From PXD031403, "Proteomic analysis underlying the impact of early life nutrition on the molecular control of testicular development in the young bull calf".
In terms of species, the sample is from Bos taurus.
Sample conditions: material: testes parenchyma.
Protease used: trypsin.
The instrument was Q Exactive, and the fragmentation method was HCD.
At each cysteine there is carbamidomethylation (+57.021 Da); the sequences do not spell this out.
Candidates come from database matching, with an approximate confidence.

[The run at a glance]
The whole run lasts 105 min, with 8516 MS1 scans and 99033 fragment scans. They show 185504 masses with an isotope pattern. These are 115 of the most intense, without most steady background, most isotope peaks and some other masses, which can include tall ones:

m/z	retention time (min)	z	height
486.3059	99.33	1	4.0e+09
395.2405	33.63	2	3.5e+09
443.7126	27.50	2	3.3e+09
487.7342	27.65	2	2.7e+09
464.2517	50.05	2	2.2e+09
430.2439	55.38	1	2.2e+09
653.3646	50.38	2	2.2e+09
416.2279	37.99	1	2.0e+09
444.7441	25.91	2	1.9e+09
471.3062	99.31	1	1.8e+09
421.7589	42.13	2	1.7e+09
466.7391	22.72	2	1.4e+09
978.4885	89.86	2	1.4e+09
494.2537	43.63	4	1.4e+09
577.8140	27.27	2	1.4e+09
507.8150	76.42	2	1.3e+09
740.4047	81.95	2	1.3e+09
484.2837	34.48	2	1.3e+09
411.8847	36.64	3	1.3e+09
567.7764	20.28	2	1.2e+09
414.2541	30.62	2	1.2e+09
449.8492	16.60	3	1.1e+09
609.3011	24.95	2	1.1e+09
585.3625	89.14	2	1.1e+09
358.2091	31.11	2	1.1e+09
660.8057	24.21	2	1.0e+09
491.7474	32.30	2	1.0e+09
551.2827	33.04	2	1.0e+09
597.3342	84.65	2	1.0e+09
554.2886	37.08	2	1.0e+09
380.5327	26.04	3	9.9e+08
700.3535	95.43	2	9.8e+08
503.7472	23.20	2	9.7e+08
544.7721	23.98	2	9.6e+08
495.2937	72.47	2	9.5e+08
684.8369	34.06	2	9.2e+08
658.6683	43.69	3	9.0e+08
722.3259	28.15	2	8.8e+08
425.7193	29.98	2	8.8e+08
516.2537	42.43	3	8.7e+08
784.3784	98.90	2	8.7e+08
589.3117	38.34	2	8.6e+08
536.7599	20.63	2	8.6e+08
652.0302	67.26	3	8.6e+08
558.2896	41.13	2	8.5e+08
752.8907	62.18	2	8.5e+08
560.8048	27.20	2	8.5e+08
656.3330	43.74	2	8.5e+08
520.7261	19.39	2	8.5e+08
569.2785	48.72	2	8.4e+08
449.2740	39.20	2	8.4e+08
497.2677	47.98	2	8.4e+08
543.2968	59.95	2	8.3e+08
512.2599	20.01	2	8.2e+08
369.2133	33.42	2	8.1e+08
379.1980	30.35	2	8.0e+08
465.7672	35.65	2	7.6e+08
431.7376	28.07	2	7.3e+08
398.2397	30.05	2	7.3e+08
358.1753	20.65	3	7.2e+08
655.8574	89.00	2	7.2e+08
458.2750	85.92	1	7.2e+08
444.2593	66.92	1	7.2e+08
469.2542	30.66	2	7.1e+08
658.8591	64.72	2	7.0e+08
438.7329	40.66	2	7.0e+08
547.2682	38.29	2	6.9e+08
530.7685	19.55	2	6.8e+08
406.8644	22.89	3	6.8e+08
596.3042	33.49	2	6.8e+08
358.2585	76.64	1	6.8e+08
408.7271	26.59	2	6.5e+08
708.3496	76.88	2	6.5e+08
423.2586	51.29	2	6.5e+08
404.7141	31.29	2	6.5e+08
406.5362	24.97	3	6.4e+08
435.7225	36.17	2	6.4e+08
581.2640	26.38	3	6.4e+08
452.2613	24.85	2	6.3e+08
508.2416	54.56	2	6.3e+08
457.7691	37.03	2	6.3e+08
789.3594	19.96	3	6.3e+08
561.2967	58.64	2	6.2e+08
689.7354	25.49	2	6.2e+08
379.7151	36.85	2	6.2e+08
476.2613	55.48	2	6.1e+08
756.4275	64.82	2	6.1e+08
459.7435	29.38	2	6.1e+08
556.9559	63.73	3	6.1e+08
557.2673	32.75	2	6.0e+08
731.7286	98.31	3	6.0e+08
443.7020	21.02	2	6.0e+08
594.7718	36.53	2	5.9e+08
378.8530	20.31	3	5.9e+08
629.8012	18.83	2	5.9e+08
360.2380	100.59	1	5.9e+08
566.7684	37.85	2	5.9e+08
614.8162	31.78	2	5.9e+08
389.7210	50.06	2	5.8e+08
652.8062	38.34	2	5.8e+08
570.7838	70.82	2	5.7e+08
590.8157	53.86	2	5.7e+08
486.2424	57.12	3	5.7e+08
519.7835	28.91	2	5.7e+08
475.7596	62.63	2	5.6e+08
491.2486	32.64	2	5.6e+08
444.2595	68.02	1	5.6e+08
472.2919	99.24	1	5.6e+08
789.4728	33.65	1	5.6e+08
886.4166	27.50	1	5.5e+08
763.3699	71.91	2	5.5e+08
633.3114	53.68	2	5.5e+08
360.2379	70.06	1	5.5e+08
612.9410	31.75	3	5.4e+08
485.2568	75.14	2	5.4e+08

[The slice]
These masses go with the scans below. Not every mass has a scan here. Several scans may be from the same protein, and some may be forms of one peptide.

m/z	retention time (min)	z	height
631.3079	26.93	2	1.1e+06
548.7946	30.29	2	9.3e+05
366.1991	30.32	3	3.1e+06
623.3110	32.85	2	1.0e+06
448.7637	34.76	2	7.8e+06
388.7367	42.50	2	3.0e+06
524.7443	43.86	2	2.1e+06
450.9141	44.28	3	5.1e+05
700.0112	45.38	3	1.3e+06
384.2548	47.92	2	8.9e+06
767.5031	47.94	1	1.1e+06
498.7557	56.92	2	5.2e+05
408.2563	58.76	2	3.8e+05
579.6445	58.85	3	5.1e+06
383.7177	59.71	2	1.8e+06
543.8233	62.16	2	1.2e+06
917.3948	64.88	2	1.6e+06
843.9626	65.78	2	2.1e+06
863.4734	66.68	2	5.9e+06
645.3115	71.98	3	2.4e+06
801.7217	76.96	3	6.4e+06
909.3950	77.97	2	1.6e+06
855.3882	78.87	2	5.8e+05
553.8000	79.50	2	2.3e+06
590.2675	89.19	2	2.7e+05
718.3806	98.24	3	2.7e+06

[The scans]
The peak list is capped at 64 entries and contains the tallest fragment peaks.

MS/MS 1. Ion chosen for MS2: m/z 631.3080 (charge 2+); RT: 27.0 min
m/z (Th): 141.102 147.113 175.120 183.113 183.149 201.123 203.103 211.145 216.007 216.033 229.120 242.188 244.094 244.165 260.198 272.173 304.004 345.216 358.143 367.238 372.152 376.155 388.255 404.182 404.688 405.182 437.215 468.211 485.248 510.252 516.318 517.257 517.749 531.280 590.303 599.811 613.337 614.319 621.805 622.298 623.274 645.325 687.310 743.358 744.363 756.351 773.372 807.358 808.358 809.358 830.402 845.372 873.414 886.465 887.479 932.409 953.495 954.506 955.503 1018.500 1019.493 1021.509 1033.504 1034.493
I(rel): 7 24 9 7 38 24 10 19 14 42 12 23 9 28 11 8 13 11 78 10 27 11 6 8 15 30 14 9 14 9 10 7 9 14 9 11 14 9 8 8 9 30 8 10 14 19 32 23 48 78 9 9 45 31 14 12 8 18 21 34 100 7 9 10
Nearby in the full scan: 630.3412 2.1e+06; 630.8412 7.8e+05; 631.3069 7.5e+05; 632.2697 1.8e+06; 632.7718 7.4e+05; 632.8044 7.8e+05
Candidate sequences: {"EVM(+15.99)LQNGETPK": "99%"}
Fragment annotation:
147.113: y1
201.123: a2
229.120: b2
244.165: y2
345.216: y3
358.143: b3-H2O
376.155: b3
517.257: y9++
531.280: y5
622.298: precursor-H2O++
645.325: y6
756.351: y7-NH3
773.372: y7
886.465: y8
1033.504: y9

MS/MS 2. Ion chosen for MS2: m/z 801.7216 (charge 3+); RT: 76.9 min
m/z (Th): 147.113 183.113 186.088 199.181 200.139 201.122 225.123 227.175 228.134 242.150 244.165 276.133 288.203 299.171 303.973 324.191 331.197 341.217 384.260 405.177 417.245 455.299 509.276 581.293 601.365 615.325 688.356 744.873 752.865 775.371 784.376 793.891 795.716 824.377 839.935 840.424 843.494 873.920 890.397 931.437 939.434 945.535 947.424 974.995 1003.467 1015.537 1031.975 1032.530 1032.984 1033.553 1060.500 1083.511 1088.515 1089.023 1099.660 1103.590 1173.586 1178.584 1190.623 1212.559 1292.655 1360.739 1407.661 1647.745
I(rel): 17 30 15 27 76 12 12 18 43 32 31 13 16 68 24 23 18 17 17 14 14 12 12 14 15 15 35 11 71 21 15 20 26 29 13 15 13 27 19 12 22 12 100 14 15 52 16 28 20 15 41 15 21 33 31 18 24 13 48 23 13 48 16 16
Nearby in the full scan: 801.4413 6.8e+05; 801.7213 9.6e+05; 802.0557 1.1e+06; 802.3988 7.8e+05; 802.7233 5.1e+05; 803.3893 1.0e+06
Candidate sequences: {"QVLGQMVTDEELLGDGHSYSPK": "75%"}
Fragment annotation:
147.113: y1
183.113: internal-VT-H2O
186.088: internal-GQ
199.181: internal-LL-CO
200.139: a2
201.122: internal-VT
227.175: internal-LL
228.134: b2
244.165: y2
299.171: internal-LGQ
324.191: b3-NH3
331.197: y3
341.217: b3
509.276: b5-NH3
581.293: y5
775.371: y7
795.716: precursor-H2O+++
824.377: y15++
840.424: b8-NH3
873.920: y16++
890.397: y8
939.434: y17++
947.424: y9
1003.467: y18++
1031.975: y19++
1060.500: y10
1083.511: b10-H2O
1088.515: y20++
1089.023: y20++ M+1
1173.586: y11
1212.559: b11-H2O
1647.745: y15

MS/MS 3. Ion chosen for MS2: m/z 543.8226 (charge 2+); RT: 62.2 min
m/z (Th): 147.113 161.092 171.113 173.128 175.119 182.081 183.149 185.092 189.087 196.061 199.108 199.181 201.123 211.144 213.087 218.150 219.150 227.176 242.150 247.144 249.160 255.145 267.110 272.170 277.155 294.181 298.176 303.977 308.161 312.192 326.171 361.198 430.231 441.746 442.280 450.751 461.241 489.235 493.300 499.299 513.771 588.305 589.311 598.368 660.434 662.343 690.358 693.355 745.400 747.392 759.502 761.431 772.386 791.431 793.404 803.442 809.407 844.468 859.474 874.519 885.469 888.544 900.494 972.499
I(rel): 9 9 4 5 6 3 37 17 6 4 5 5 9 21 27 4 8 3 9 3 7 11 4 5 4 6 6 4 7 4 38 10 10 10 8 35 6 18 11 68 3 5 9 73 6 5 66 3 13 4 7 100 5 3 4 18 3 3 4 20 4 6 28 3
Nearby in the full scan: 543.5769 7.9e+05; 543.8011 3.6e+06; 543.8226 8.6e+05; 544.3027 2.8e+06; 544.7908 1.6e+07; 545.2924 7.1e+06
Candidate sequences: {"TPEVTVSIIK": "90%"}
Fragment annotation:
147.113: y1
171.113: a2
199.108: b2
493.300: y9++
660.434: y6
759.502: y7
888.544: y8
Probable second peptide in the scan: DPIYVGGLPR (2+, m/z 543.80): y1 175.119, b2 213.087, y2 272.170, b3 326.171, y4 442.280, b4 489.235, y5 499.299, b5 588.305, y6 598.368, y7 761.431, y8 874.519

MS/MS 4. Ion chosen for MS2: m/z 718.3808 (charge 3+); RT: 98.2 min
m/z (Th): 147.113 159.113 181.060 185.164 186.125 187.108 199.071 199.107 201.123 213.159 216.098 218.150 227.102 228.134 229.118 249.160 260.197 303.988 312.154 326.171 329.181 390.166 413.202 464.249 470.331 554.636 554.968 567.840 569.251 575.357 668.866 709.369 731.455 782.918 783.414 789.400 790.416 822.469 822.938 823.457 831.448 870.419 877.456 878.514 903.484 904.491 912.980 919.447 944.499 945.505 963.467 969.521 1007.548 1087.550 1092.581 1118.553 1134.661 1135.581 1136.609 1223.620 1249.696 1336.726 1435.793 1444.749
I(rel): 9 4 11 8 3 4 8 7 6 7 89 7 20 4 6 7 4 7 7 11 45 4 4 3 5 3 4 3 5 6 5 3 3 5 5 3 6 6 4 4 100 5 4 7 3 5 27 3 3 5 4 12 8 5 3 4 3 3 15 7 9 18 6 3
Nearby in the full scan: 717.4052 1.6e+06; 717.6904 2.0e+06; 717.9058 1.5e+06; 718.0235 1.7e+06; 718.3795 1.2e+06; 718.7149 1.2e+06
Candidate sequences: {"SQLYPEVSLEEFRPFLAK": "99%"}
Fragment annotation:
147.113: y1
159.113: internal-VS-CO
187.108: internal-VS
199.071: b2-NH3
199.107: internal-PE-CO
201.123: y2-NH3
216.098: b2
218.150: y2
227.102: internal-PE
229.118: internal-EV
312.154: b3-NH3
326.171: internal-PEV
329.181: b3
390.166: internal-YPE
413.202: internal-PEVS
575.357: y5
668.866: y11++
731.455: y6
782.918: y13++
783.414: y13++ M+1
822.938: y14-NH3++
831.448: y14++
912.980: y15++
969.521: y16++
1136.609: y9
1249.696: y10
1336.726: y11
1435.793: y12

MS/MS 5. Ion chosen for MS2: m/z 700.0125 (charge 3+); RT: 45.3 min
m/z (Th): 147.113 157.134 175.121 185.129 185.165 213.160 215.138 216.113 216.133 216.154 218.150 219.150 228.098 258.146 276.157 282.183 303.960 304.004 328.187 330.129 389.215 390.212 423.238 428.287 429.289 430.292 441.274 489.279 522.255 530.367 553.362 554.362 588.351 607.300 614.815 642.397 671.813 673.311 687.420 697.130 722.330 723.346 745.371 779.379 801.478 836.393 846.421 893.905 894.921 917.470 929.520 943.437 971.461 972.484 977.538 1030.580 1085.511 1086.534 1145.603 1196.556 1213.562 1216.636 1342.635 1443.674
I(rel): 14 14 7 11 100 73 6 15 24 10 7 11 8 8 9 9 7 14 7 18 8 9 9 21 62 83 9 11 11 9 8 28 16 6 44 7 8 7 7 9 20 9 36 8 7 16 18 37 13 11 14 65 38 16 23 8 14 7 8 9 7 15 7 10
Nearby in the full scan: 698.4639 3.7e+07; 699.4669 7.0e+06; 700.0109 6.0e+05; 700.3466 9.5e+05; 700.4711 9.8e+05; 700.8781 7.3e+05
Candidate sequences: {"IVVDDITEQNPEPKDEEK": "99%"}
Fragment annotation:
147.113: y1
185.165: a2
213.160: b2
215.138: internal-IT
258.146: y2-H2O
276.157: y2
330.129: internal-VDD
607.300: y10++
671.813: y11++
722.330: y12++
745.371: y6
836.393: y14++
893.905: y15++
943.437: y16++
971.461: y8
1085.511: y9
1196.556: y10-NH3
1213.562: y10
1342.635: y11
1443.674: y12
Probable second peptide in the scan: AIADTGANVVVTGGR (2+, m/z 700.88): y1 175.121, b2 185.129, y4 390.212, y5 489.279, y6 588.351, y7 687.420, y10 929.520, y13 1216.636

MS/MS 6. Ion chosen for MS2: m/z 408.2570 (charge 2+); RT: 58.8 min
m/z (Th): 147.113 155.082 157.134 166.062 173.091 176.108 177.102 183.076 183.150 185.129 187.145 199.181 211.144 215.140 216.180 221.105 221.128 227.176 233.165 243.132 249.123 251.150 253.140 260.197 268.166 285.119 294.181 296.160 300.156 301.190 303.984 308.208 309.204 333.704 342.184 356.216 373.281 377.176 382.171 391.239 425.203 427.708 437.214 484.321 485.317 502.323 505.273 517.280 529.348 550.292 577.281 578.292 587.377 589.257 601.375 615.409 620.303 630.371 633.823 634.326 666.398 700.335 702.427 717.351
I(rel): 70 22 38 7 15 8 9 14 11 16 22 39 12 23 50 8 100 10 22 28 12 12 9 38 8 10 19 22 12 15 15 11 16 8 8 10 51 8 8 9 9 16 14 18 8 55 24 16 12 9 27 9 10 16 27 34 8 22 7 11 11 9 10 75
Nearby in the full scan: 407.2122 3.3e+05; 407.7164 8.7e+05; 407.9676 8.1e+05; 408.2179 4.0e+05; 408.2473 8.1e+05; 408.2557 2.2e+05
Candidate sequences: {"ITPLMIK": "60%"}
Fragment annotation:
147.113: y1
187.145: a2
215.140: b2
260.197: y2
294.181: b3-H2O
301.190: y5++
391.239: y3
601.375: y5
702.427: y6

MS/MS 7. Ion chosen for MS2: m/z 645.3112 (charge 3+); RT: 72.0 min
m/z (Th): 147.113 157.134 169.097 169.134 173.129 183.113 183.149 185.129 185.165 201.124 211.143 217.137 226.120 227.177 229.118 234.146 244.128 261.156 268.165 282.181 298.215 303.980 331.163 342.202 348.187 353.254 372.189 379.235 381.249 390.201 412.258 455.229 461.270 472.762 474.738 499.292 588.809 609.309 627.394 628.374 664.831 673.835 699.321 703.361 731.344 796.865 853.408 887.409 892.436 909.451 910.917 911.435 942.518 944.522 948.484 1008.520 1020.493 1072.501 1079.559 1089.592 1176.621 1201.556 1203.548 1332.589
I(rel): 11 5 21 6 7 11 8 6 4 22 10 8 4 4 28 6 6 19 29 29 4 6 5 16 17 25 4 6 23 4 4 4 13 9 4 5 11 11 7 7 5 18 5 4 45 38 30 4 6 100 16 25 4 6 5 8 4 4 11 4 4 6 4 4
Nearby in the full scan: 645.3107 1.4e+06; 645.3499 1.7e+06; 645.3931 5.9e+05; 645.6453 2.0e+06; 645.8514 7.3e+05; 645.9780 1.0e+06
Candidate sequences: {"LDLMDEGTDARDVLENK": "99%"}
Fragment annotation:
147.113: y1
201.124: a2
229.118: b2
244.128: y2-NH3
261.156: y2
342.202: b3
372.189: y3-H2O
390.201: y3
455.229: b4-H2O
472.762: y8++
609.309: y11++
664.831: y12-H2O++
673.835: y12++
731.344: y13++
796.865: y14++
853.408: y15++
910.917: y16++
944.522: y8
Probable second peptide in the scan: LPAVPLSGMYNK (2+, m/z 645.35): b2 211.143, b3 282.181, b4 381.249, y8 909.451, y9 1008.520, y10 1079.559

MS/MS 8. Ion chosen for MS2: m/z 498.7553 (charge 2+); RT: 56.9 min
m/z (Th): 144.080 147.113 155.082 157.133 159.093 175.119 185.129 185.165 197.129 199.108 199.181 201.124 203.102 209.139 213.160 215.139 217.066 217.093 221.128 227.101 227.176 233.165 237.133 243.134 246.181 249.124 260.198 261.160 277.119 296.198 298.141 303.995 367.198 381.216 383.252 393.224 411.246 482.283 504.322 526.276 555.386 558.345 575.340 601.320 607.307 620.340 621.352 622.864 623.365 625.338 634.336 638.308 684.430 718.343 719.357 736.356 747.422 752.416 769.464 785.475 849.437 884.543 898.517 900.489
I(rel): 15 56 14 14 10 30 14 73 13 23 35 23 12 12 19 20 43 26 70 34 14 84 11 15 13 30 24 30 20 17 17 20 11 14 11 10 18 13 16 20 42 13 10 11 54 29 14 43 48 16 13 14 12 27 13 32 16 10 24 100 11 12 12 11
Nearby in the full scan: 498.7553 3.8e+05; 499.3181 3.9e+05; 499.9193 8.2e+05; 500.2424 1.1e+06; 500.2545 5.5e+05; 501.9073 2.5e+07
Candidate sequences: {"FLEPEFSK": "99%"}
Fragment annotation:
147.113: y1
233.165: a2
261.160: b2
381.216: y3
607.307: y5
718.343: y6-H2O
736.356: y6
849.437: y7

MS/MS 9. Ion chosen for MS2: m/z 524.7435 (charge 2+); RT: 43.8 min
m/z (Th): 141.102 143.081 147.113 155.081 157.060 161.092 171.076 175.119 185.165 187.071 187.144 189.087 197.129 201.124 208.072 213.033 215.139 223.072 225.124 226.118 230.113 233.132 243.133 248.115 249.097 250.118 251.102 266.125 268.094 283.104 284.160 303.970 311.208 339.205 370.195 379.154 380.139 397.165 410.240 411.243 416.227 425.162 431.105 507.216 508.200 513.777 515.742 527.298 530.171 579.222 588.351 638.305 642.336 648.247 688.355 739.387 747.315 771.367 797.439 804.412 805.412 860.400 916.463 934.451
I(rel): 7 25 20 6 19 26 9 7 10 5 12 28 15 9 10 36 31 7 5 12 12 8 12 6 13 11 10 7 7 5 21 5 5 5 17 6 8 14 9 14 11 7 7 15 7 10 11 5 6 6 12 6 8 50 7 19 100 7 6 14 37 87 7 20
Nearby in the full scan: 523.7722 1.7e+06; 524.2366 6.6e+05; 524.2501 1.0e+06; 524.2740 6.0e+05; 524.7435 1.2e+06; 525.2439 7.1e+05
Candidate sequences: no peptide assigned

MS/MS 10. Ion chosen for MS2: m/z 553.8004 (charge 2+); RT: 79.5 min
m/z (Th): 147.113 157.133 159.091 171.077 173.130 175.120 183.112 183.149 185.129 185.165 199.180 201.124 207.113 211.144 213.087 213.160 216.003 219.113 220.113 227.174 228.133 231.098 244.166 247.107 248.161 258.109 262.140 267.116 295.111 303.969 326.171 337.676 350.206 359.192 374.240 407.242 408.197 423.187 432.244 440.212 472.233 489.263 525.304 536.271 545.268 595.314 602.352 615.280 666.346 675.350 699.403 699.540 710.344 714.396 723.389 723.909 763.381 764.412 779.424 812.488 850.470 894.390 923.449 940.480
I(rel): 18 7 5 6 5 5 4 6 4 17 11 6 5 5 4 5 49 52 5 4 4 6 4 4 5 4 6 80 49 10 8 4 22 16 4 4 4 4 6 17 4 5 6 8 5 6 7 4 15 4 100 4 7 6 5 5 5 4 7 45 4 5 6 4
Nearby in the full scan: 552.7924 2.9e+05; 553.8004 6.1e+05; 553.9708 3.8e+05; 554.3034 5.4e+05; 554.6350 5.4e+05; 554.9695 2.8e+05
Candidate sequences: {"YMLPLDNLK": "99%"}
Fragment annotation:
147.113: y1
183.149: internal-LP-CO
211.144: internal-LP
228.133: internal-NL
267.116: a2
295.111: b2
326.171: internal-PLD
350.206: y6++
374.240: y3
408.197: b3
440.212: internal-PLDN
489.263: y4
602.352: y5
699.403: y6
812.488: y7

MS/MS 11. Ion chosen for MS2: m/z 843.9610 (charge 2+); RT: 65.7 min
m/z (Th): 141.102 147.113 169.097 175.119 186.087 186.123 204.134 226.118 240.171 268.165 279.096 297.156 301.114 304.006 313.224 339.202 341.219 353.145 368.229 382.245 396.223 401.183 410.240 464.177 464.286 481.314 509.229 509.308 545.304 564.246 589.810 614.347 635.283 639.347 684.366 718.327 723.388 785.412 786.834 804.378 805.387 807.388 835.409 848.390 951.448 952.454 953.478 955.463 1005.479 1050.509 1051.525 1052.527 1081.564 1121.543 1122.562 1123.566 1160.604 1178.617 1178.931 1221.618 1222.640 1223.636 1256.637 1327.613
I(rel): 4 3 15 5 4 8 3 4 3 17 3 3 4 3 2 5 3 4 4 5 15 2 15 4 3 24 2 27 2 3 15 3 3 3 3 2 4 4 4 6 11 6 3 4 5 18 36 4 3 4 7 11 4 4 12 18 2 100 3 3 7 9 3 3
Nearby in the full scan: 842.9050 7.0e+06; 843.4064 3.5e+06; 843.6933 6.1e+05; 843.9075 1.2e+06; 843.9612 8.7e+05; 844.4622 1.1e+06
Candidate sequences: {"AGLPAVPGAPAGGGPGELAK": "90%"}
Fragment annotation:
147.113: y1
186.087: internal-AGG
226.118: internal-PGA
268.165: internal-GLP
297.156: internal-GAPA
313.224: y3-H2O
339.202: b4
382.245: a5
410.240: b5
481.314: a6
509.308: b6
589.810: y14++
614.347: y6
639.347: y15++
723.388: y17++
785.412: y9
1081.564: y13
1160.604: y14-H2O
1178.617: y14

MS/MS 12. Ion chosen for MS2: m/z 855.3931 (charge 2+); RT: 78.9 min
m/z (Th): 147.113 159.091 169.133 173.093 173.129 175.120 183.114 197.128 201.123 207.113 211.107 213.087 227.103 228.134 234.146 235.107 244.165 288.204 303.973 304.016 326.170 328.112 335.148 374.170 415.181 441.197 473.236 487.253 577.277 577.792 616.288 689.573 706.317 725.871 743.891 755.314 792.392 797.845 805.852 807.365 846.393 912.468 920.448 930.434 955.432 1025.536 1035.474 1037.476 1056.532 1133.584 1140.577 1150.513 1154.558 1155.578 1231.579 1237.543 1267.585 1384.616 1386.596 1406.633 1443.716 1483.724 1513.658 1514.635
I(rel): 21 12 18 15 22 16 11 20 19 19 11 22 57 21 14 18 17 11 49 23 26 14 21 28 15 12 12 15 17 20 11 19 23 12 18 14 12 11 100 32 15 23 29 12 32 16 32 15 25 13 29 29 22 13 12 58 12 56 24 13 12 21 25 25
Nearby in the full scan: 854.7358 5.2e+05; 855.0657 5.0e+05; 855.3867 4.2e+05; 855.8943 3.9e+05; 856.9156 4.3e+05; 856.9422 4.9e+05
Candidate sequences: {"VPEFSDDLTELECR": "90%"}
Fragment annotation:
169.133: a2
175.120: y1
197.128: b2
326.170: b3
335.148: y2
374.170: internal-PEF
473.236: b4
577.277: y4
706.317: y5
805.852: y13++
807.365: y6
846.393: precursor-H2O++
920.448: y7
1035.474: y8
1150.513: y9
1237.543: y10
1384.616: y11
1513.658: y12

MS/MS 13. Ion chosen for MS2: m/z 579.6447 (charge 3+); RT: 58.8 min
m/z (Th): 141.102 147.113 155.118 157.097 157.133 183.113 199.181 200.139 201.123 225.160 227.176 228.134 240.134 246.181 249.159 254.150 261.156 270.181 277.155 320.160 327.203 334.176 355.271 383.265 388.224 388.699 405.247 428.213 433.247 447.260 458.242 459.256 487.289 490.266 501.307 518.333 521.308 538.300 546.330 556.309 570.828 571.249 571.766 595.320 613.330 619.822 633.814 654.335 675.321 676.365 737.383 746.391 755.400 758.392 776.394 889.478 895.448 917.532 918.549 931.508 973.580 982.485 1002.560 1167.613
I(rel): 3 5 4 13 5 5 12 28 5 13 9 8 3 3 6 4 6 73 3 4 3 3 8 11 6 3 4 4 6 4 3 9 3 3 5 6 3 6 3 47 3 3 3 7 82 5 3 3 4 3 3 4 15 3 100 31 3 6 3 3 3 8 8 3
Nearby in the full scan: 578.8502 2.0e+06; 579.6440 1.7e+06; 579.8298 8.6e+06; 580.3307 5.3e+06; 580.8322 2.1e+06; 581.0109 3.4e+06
Candidate sequences: unassigned

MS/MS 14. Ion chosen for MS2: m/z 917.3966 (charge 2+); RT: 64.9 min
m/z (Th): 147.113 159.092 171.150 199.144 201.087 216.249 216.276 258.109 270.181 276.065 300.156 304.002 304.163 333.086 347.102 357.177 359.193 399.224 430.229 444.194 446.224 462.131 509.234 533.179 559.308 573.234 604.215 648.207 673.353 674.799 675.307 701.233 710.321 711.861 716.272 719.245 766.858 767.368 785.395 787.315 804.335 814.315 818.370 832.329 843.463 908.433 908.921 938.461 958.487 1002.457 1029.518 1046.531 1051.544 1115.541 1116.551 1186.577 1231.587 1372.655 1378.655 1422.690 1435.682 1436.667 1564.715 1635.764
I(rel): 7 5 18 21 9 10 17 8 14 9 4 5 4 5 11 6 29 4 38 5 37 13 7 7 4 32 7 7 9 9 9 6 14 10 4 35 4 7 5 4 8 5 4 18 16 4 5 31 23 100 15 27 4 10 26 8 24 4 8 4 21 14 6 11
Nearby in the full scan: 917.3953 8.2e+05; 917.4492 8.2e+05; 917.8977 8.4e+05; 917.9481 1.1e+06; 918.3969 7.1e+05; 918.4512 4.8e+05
Candidate sequences: {"DCGEWAIPGGM(+15.99)VDPGEK": "99%"}
Fragment annotation:
147.113: y1
159.092: imm. W
276.065: b2
333.086: b3
347.102: internal-CGE
430.229: y4
462.131: b4
533.179: internal-CGEW
573.234: internal-PGGM(+15.99)VD
648.207: b5
701.233: b6-H2O
719.245: b6
804.335: a7
814.315: b7-H2O
832.329: b7
938.461: y10-CH4SO
1002.457: y10
1051.544: y11-CH4SO
1115.541: y11
1186.577: y12
1372.655: y13

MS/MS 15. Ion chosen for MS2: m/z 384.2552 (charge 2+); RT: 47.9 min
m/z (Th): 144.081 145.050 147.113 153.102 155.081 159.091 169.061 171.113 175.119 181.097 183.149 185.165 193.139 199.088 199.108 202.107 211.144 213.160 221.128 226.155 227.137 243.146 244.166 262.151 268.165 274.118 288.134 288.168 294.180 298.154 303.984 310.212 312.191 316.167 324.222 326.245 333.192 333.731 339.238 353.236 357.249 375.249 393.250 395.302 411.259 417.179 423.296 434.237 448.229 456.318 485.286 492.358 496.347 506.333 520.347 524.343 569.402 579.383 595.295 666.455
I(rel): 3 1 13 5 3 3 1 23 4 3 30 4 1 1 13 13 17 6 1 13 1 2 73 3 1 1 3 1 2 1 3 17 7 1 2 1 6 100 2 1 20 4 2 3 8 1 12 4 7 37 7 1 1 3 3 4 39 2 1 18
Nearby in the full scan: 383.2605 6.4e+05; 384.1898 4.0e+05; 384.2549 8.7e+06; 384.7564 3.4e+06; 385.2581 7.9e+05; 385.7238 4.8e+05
Candidate sequences: {"TPIVLPK": "99%"}
Fragment annotation:
147.113: y1
171.113: a2
181.097: b2-H2O
183.149: internal-PI-CO
185.165: internal-IV-CO
199.108: b2
211.144: internal-PI
213.160: internal-IV
226.155: y2-H2O
227.137: y2-NH3
244.166: y2
294.180: b3-H2O
310.212: internal-PIV
312.191: b3
326.245: internal-IVL
333.731: y6++
339.238: y3-H2O
357.249: y3
375.249: precursor-H2O++
393.250: b4-H2O
411.259: b4
423.296: internal-PIVL
456.318: y4
496.347: a5
506.333: b5-H2O
520.347: internal-PIVLP
524.343: b5
569.402: y5
666.455: y6

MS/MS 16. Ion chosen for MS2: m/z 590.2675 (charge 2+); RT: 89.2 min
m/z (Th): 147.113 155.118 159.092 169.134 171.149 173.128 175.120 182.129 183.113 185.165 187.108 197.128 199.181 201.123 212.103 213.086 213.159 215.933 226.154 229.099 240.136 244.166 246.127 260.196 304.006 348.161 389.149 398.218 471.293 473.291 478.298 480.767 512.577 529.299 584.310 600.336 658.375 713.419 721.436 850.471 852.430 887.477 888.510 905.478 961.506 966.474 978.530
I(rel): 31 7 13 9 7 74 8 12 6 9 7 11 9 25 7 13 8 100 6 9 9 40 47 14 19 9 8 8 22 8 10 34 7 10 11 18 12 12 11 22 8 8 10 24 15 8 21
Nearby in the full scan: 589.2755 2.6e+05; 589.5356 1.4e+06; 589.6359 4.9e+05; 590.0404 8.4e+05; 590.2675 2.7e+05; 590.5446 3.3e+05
Candidate sequences: no reliable match

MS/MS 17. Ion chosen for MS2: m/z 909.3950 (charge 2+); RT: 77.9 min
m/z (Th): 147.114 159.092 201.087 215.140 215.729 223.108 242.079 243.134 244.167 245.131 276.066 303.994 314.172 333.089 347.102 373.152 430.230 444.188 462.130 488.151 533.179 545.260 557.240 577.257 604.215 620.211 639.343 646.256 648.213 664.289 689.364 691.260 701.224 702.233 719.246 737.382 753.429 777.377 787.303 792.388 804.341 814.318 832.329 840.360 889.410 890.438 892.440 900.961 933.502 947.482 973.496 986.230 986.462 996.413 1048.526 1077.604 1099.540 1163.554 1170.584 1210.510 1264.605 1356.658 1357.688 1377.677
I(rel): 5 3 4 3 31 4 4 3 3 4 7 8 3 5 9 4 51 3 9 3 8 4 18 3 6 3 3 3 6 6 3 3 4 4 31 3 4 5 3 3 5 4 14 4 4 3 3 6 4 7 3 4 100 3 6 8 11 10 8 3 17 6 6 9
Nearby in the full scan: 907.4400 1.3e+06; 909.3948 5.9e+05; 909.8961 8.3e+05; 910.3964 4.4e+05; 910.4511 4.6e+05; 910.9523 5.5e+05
Relative to scan 14, the neutral mass is about 16.00 Da lighter. Recurring here: scan 14's b2, b3, b4, b5, b6, b7, y1 and y4. Moved by the same mass: that scan's y10 to 986.462, y11 to 1099.540, y12 to 1170.584, y13 to 1356.658.
Candidate sequences: {"DCGEWAIPGGMVDPGEK": "99%"}
Fragment annotation:
147.114: y1
159.092: imm. W
276.066: b2
333.089: b3
347.102: internal-CGE
373.152: internal-GEW
430.230: y4
444.188: internal-GEWA
462.130: b4
533.179: internal-CGEW
545.260: y5
557.240: internal-PGGMVD
620.211: a5
648.213: b5
701.224: b6-H2O
719.246: b6
804.341: a7
814.318: b7-H2O
832.329: b7
889.410: y9
986.462: y10
1099.540: y11
1170.584: y12
1356.658: y13

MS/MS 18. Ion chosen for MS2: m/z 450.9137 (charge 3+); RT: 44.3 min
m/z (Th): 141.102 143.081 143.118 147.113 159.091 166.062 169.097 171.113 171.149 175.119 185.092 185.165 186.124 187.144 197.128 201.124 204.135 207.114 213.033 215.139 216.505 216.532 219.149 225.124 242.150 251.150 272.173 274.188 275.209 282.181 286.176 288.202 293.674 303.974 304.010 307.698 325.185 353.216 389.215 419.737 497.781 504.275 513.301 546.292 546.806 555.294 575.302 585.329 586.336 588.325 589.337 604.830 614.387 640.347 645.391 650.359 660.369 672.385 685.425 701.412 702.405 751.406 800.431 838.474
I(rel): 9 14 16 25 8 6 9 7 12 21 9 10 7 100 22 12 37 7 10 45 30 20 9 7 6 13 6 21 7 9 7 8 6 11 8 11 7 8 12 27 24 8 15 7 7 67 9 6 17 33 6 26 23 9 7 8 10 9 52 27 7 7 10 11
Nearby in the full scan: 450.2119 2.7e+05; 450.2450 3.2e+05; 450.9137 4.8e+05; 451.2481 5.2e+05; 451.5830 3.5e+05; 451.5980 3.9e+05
Candidate sequences: {"AAVN(+0.98)GVHLHYLR": "99%"}
Fragment annotation:
143.081: b2
175.119: y1
242.150: b3
288.202: y2
419.737: y6++
497.781: y8++
555.294: y9++
588.325: y4
604.830: y10++
640.347: y11++
701.412: y5
838.474: y6

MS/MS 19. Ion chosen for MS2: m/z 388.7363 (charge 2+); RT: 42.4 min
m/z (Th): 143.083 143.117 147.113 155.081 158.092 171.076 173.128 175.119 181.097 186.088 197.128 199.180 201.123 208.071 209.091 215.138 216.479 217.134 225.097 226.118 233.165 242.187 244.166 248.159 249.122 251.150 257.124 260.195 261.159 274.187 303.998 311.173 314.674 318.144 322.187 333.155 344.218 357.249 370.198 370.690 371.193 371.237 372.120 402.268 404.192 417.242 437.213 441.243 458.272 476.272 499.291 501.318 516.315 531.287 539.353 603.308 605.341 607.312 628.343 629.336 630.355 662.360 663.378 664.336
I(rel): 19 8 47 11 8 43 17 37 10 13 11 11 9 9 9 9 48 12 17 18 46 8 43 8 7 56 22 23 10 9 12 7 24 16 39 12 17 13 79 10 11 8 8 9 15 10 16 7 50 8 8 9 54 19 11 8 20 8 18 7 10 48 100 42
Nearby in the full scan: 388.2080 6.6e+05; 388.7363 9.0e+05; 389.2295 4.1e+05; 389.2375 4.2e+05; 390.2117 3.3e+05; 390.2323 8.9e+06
Candidate sequences: {"IFNAALK": "95%"}
Fragment annotation:
147.113: y1
233.165: a2
242.187: y2-H2O
257.124: internal-NAA
260.195: y2
261.159: b2
333.155: internal-FNA
402.268: y4
404.192: internal-FNAA
499.291: y5-NH3
516.315: y5
630.355: b6
663.378: y6

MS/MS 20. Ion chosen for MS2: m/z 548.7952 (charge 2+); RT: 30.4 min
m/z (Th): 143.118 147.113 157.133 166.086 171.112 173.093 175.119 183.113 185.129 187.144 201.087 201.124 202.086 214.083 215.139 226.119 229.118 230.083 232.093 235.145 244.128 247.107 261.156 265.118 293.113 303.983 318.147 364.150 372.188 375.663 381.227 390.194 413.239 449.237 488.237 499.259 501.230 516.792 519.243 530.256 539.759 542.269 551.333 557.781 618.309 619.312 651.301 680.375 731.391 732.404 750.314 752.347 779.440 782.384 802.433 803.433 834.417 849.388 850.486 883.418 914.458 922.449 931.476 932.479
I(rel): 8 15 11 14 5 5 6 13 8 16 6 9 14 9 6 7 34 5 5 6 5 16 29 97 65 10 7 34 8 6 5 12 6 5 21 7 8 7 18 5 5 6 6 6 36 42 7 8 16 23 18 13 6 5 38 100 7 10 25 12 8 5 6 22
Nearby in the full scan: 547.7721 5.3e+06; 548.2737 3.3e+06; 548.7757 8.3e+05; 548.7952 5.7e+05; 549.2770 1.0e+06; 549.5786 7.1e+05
Candidate sequences: {"VM(+15.99)AVELGPHK": "90%"}
Fragment annotation:
147.113: y1
183.113: b2-CH4SO
247.107: b2
318.147: b3
381.227: y3
499.259: y9++
516.792: precursor-CH4SO++
551.333: y5
680.375: y6
779.440: y7
850.486: y8
932.479: b9-H2O

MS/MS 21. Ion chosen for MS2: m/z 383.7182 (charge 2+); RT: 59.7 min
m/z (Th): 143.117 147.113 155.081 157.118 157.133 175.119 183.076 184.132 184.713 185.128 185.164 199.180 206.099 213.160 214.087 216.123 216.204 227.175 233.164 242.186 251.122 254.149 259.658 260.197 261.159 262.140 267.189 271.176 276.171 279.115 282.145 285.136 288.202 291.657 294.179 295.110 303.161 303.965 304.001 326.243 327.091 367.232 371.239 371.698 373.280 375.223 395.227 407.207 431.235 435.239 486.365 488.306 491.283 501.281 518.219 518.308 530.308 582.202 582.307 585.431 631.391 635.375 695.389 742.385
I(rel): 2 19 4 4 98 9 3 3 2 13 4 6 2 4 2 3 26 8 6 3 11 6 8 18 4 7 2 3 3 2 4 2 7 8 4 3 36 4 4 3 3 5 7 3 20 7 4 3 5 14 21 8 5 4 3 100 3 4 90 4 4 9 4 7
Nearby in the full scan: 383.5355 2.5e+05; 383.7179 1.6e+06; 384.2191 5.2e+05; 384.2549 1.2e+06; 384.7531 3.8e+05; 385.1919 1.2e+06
Candidate sequences: no confident match

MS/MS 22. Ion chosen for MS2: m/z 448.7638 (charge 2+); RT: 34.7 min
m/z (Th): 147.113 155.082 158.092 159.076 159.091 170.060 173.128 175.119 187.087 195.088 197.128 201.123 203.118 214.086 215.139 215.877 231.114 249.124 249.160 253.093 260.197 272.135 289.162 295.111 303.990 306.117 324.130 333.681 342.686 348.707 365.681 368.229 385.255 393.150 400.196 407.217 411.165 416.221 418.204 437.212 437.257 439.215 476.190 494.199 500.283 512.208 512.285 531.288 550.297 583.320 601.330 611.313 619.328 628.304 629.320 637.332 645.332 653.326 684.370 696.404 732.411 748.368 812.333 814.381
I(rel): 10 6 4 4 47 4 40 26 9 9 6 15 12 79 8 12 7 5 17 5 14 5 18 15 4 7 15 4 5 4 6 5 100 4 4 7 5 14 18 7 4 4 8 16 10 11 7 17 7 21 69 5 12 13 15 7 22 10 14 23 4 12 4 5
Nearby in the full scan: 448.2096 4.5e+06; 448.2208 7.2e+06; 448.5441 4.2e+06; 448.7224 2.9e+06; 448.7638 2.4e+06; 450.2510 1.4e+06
Candidate sequences: {"SLLAHDLK": "99%"}
Fragment annotation:
147.113: y1
173.128: a2
201.123: b2
260.197: y2
348.707: y6++
512.285: y4
583.320: y5
637.332: b6
696.404: y6
732.411: b7-H2O
Probable second peptide in the scan: HGESTWNLENR (3+, m/z 448.21): y1 175.119, b2 195.088, y2 289.162, b3 324.130, b4 411.165, y3 418.204, b5 512.208, y4 531.288, y5 645.332, b7 812.333

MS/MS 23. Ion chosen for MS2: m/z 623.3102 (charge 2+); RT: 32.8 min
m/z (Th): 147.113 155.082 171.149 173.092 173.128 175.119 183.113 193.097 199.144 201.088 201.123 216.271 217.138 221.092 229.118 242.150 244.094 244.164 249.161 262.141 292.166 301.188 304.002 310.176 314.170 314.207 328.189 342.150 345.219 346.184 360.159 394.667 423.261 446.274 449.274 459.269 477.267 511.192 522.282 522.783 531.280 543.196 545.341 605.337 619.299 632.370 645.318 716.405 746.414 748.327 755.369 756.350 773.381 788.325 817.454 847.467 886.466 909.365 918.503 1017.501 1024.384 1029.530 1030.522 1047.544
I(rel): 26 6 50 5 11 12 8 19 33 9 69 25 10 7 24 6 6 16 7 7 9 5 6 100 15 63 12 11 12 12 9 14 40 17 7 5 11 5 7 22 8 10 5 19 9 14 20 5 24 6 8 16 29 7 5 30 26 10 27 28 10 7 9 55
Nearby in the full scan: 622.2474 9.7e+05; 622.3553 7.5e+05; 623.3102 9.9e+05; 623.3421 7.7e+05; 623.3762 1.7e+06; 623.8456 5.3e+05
Against scan 1, the neutral mass is about 16.00 Da lighter. Shared peaks include scan 1's b2, y1, y2, y3, y5, y6, y7 and y8. Moved by the same mass: that scan's b3 to 360.159, y9 to 1017.501.
Candidate sequences: {"EVMLQNGETPK": "99%"}
Fragment annotation:
147.113: y1
201.123: a2
229.118: b2
244.164: y2
328.189: y3-NH3
342.150: b3-H2O
345.219: y3
360.159: b3
531.280: y5
645.318: y6
755.369: y7-H2O
756.350: y7-NH3
773.381: y7
886.466: y8
1017.501: y9

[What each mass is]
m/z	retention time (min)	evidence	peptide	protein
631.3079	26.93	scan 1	EVM(+15.99)LQNGETPK	CHD4
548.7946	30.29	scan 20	VM(+15.99)AVELGPHK	DCXR
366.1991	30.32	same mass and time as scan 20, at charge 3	VM(+15.99)AVELGPHK	DCXR
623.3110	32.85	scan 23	EVMLQNGETPK	CHD4
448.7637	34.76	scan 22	SLLAHDLK	IFI16
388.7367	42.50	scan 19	IFNAALK	IFI16
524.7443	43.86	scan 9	unassigned	-
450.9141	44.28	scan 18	AAVN(+0.98)GVHLHYLR	BPHL
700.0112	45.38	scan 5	IVVDDITEQNPEPKDEEK	LAS1L
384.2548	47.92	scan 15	TPIVLPK	IFI16
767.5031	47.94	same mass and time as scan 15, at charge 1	TPIVLPK	IFI16
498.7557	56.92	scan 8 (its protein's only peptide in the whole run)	FLEPEFSK	DCBLD2 (rests on one peptide)
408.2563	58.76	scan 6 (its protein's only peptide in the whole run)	ITPLMIK (uncertain)	SEPHS2, if the peptide is right (rests on one peptide)
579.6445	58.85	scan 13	unassigned	-
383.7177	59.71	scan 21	unassigned	-
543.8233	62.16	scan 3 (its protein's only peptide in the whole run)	TPEVTVSIIK	UTP15 (rests on one peptide)
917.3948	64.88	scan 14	DCGEWAIPGGM(+15.99)VDPGEK	NUDT9
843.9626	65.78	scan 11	AGLPAVPGAPAGGGPGELAK	ENDOG
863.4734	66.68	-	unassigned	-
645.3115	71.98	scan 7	LDLMDEGTDARDVLENK	DNM2 (or a close relative)
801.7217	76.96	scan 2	QVLGQMVTDEELLGDGHSYSPK (uncertain)	-
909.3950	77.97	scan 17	DCGEWAIPGGMVDPGEK	NUDT9
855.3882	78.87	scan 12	VPEFSDDLTELECR	PTGFRN
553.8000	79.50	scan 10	YMLPLDNLK	DNM2
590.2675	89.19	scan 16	unassigned	-
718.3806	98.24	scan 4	SQLYPEVSLEEFRPFLAK	COMMD1

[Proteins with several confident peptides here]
- Scans 7 and 10: 2 peptides of Dynamin-2 (DNM2, A6H7I5). These scans cover residues 207-223 and 559-567 of its 866 residues. 1 of the peptides could also come from a close relative.
- Scans 15, 19 and 22: 3 peptides of Uncharacterized protein (IFI16, A0A3Q1MUY5). These scans cover residues 27-34, 173-179 and 311-317 of its 467 residues.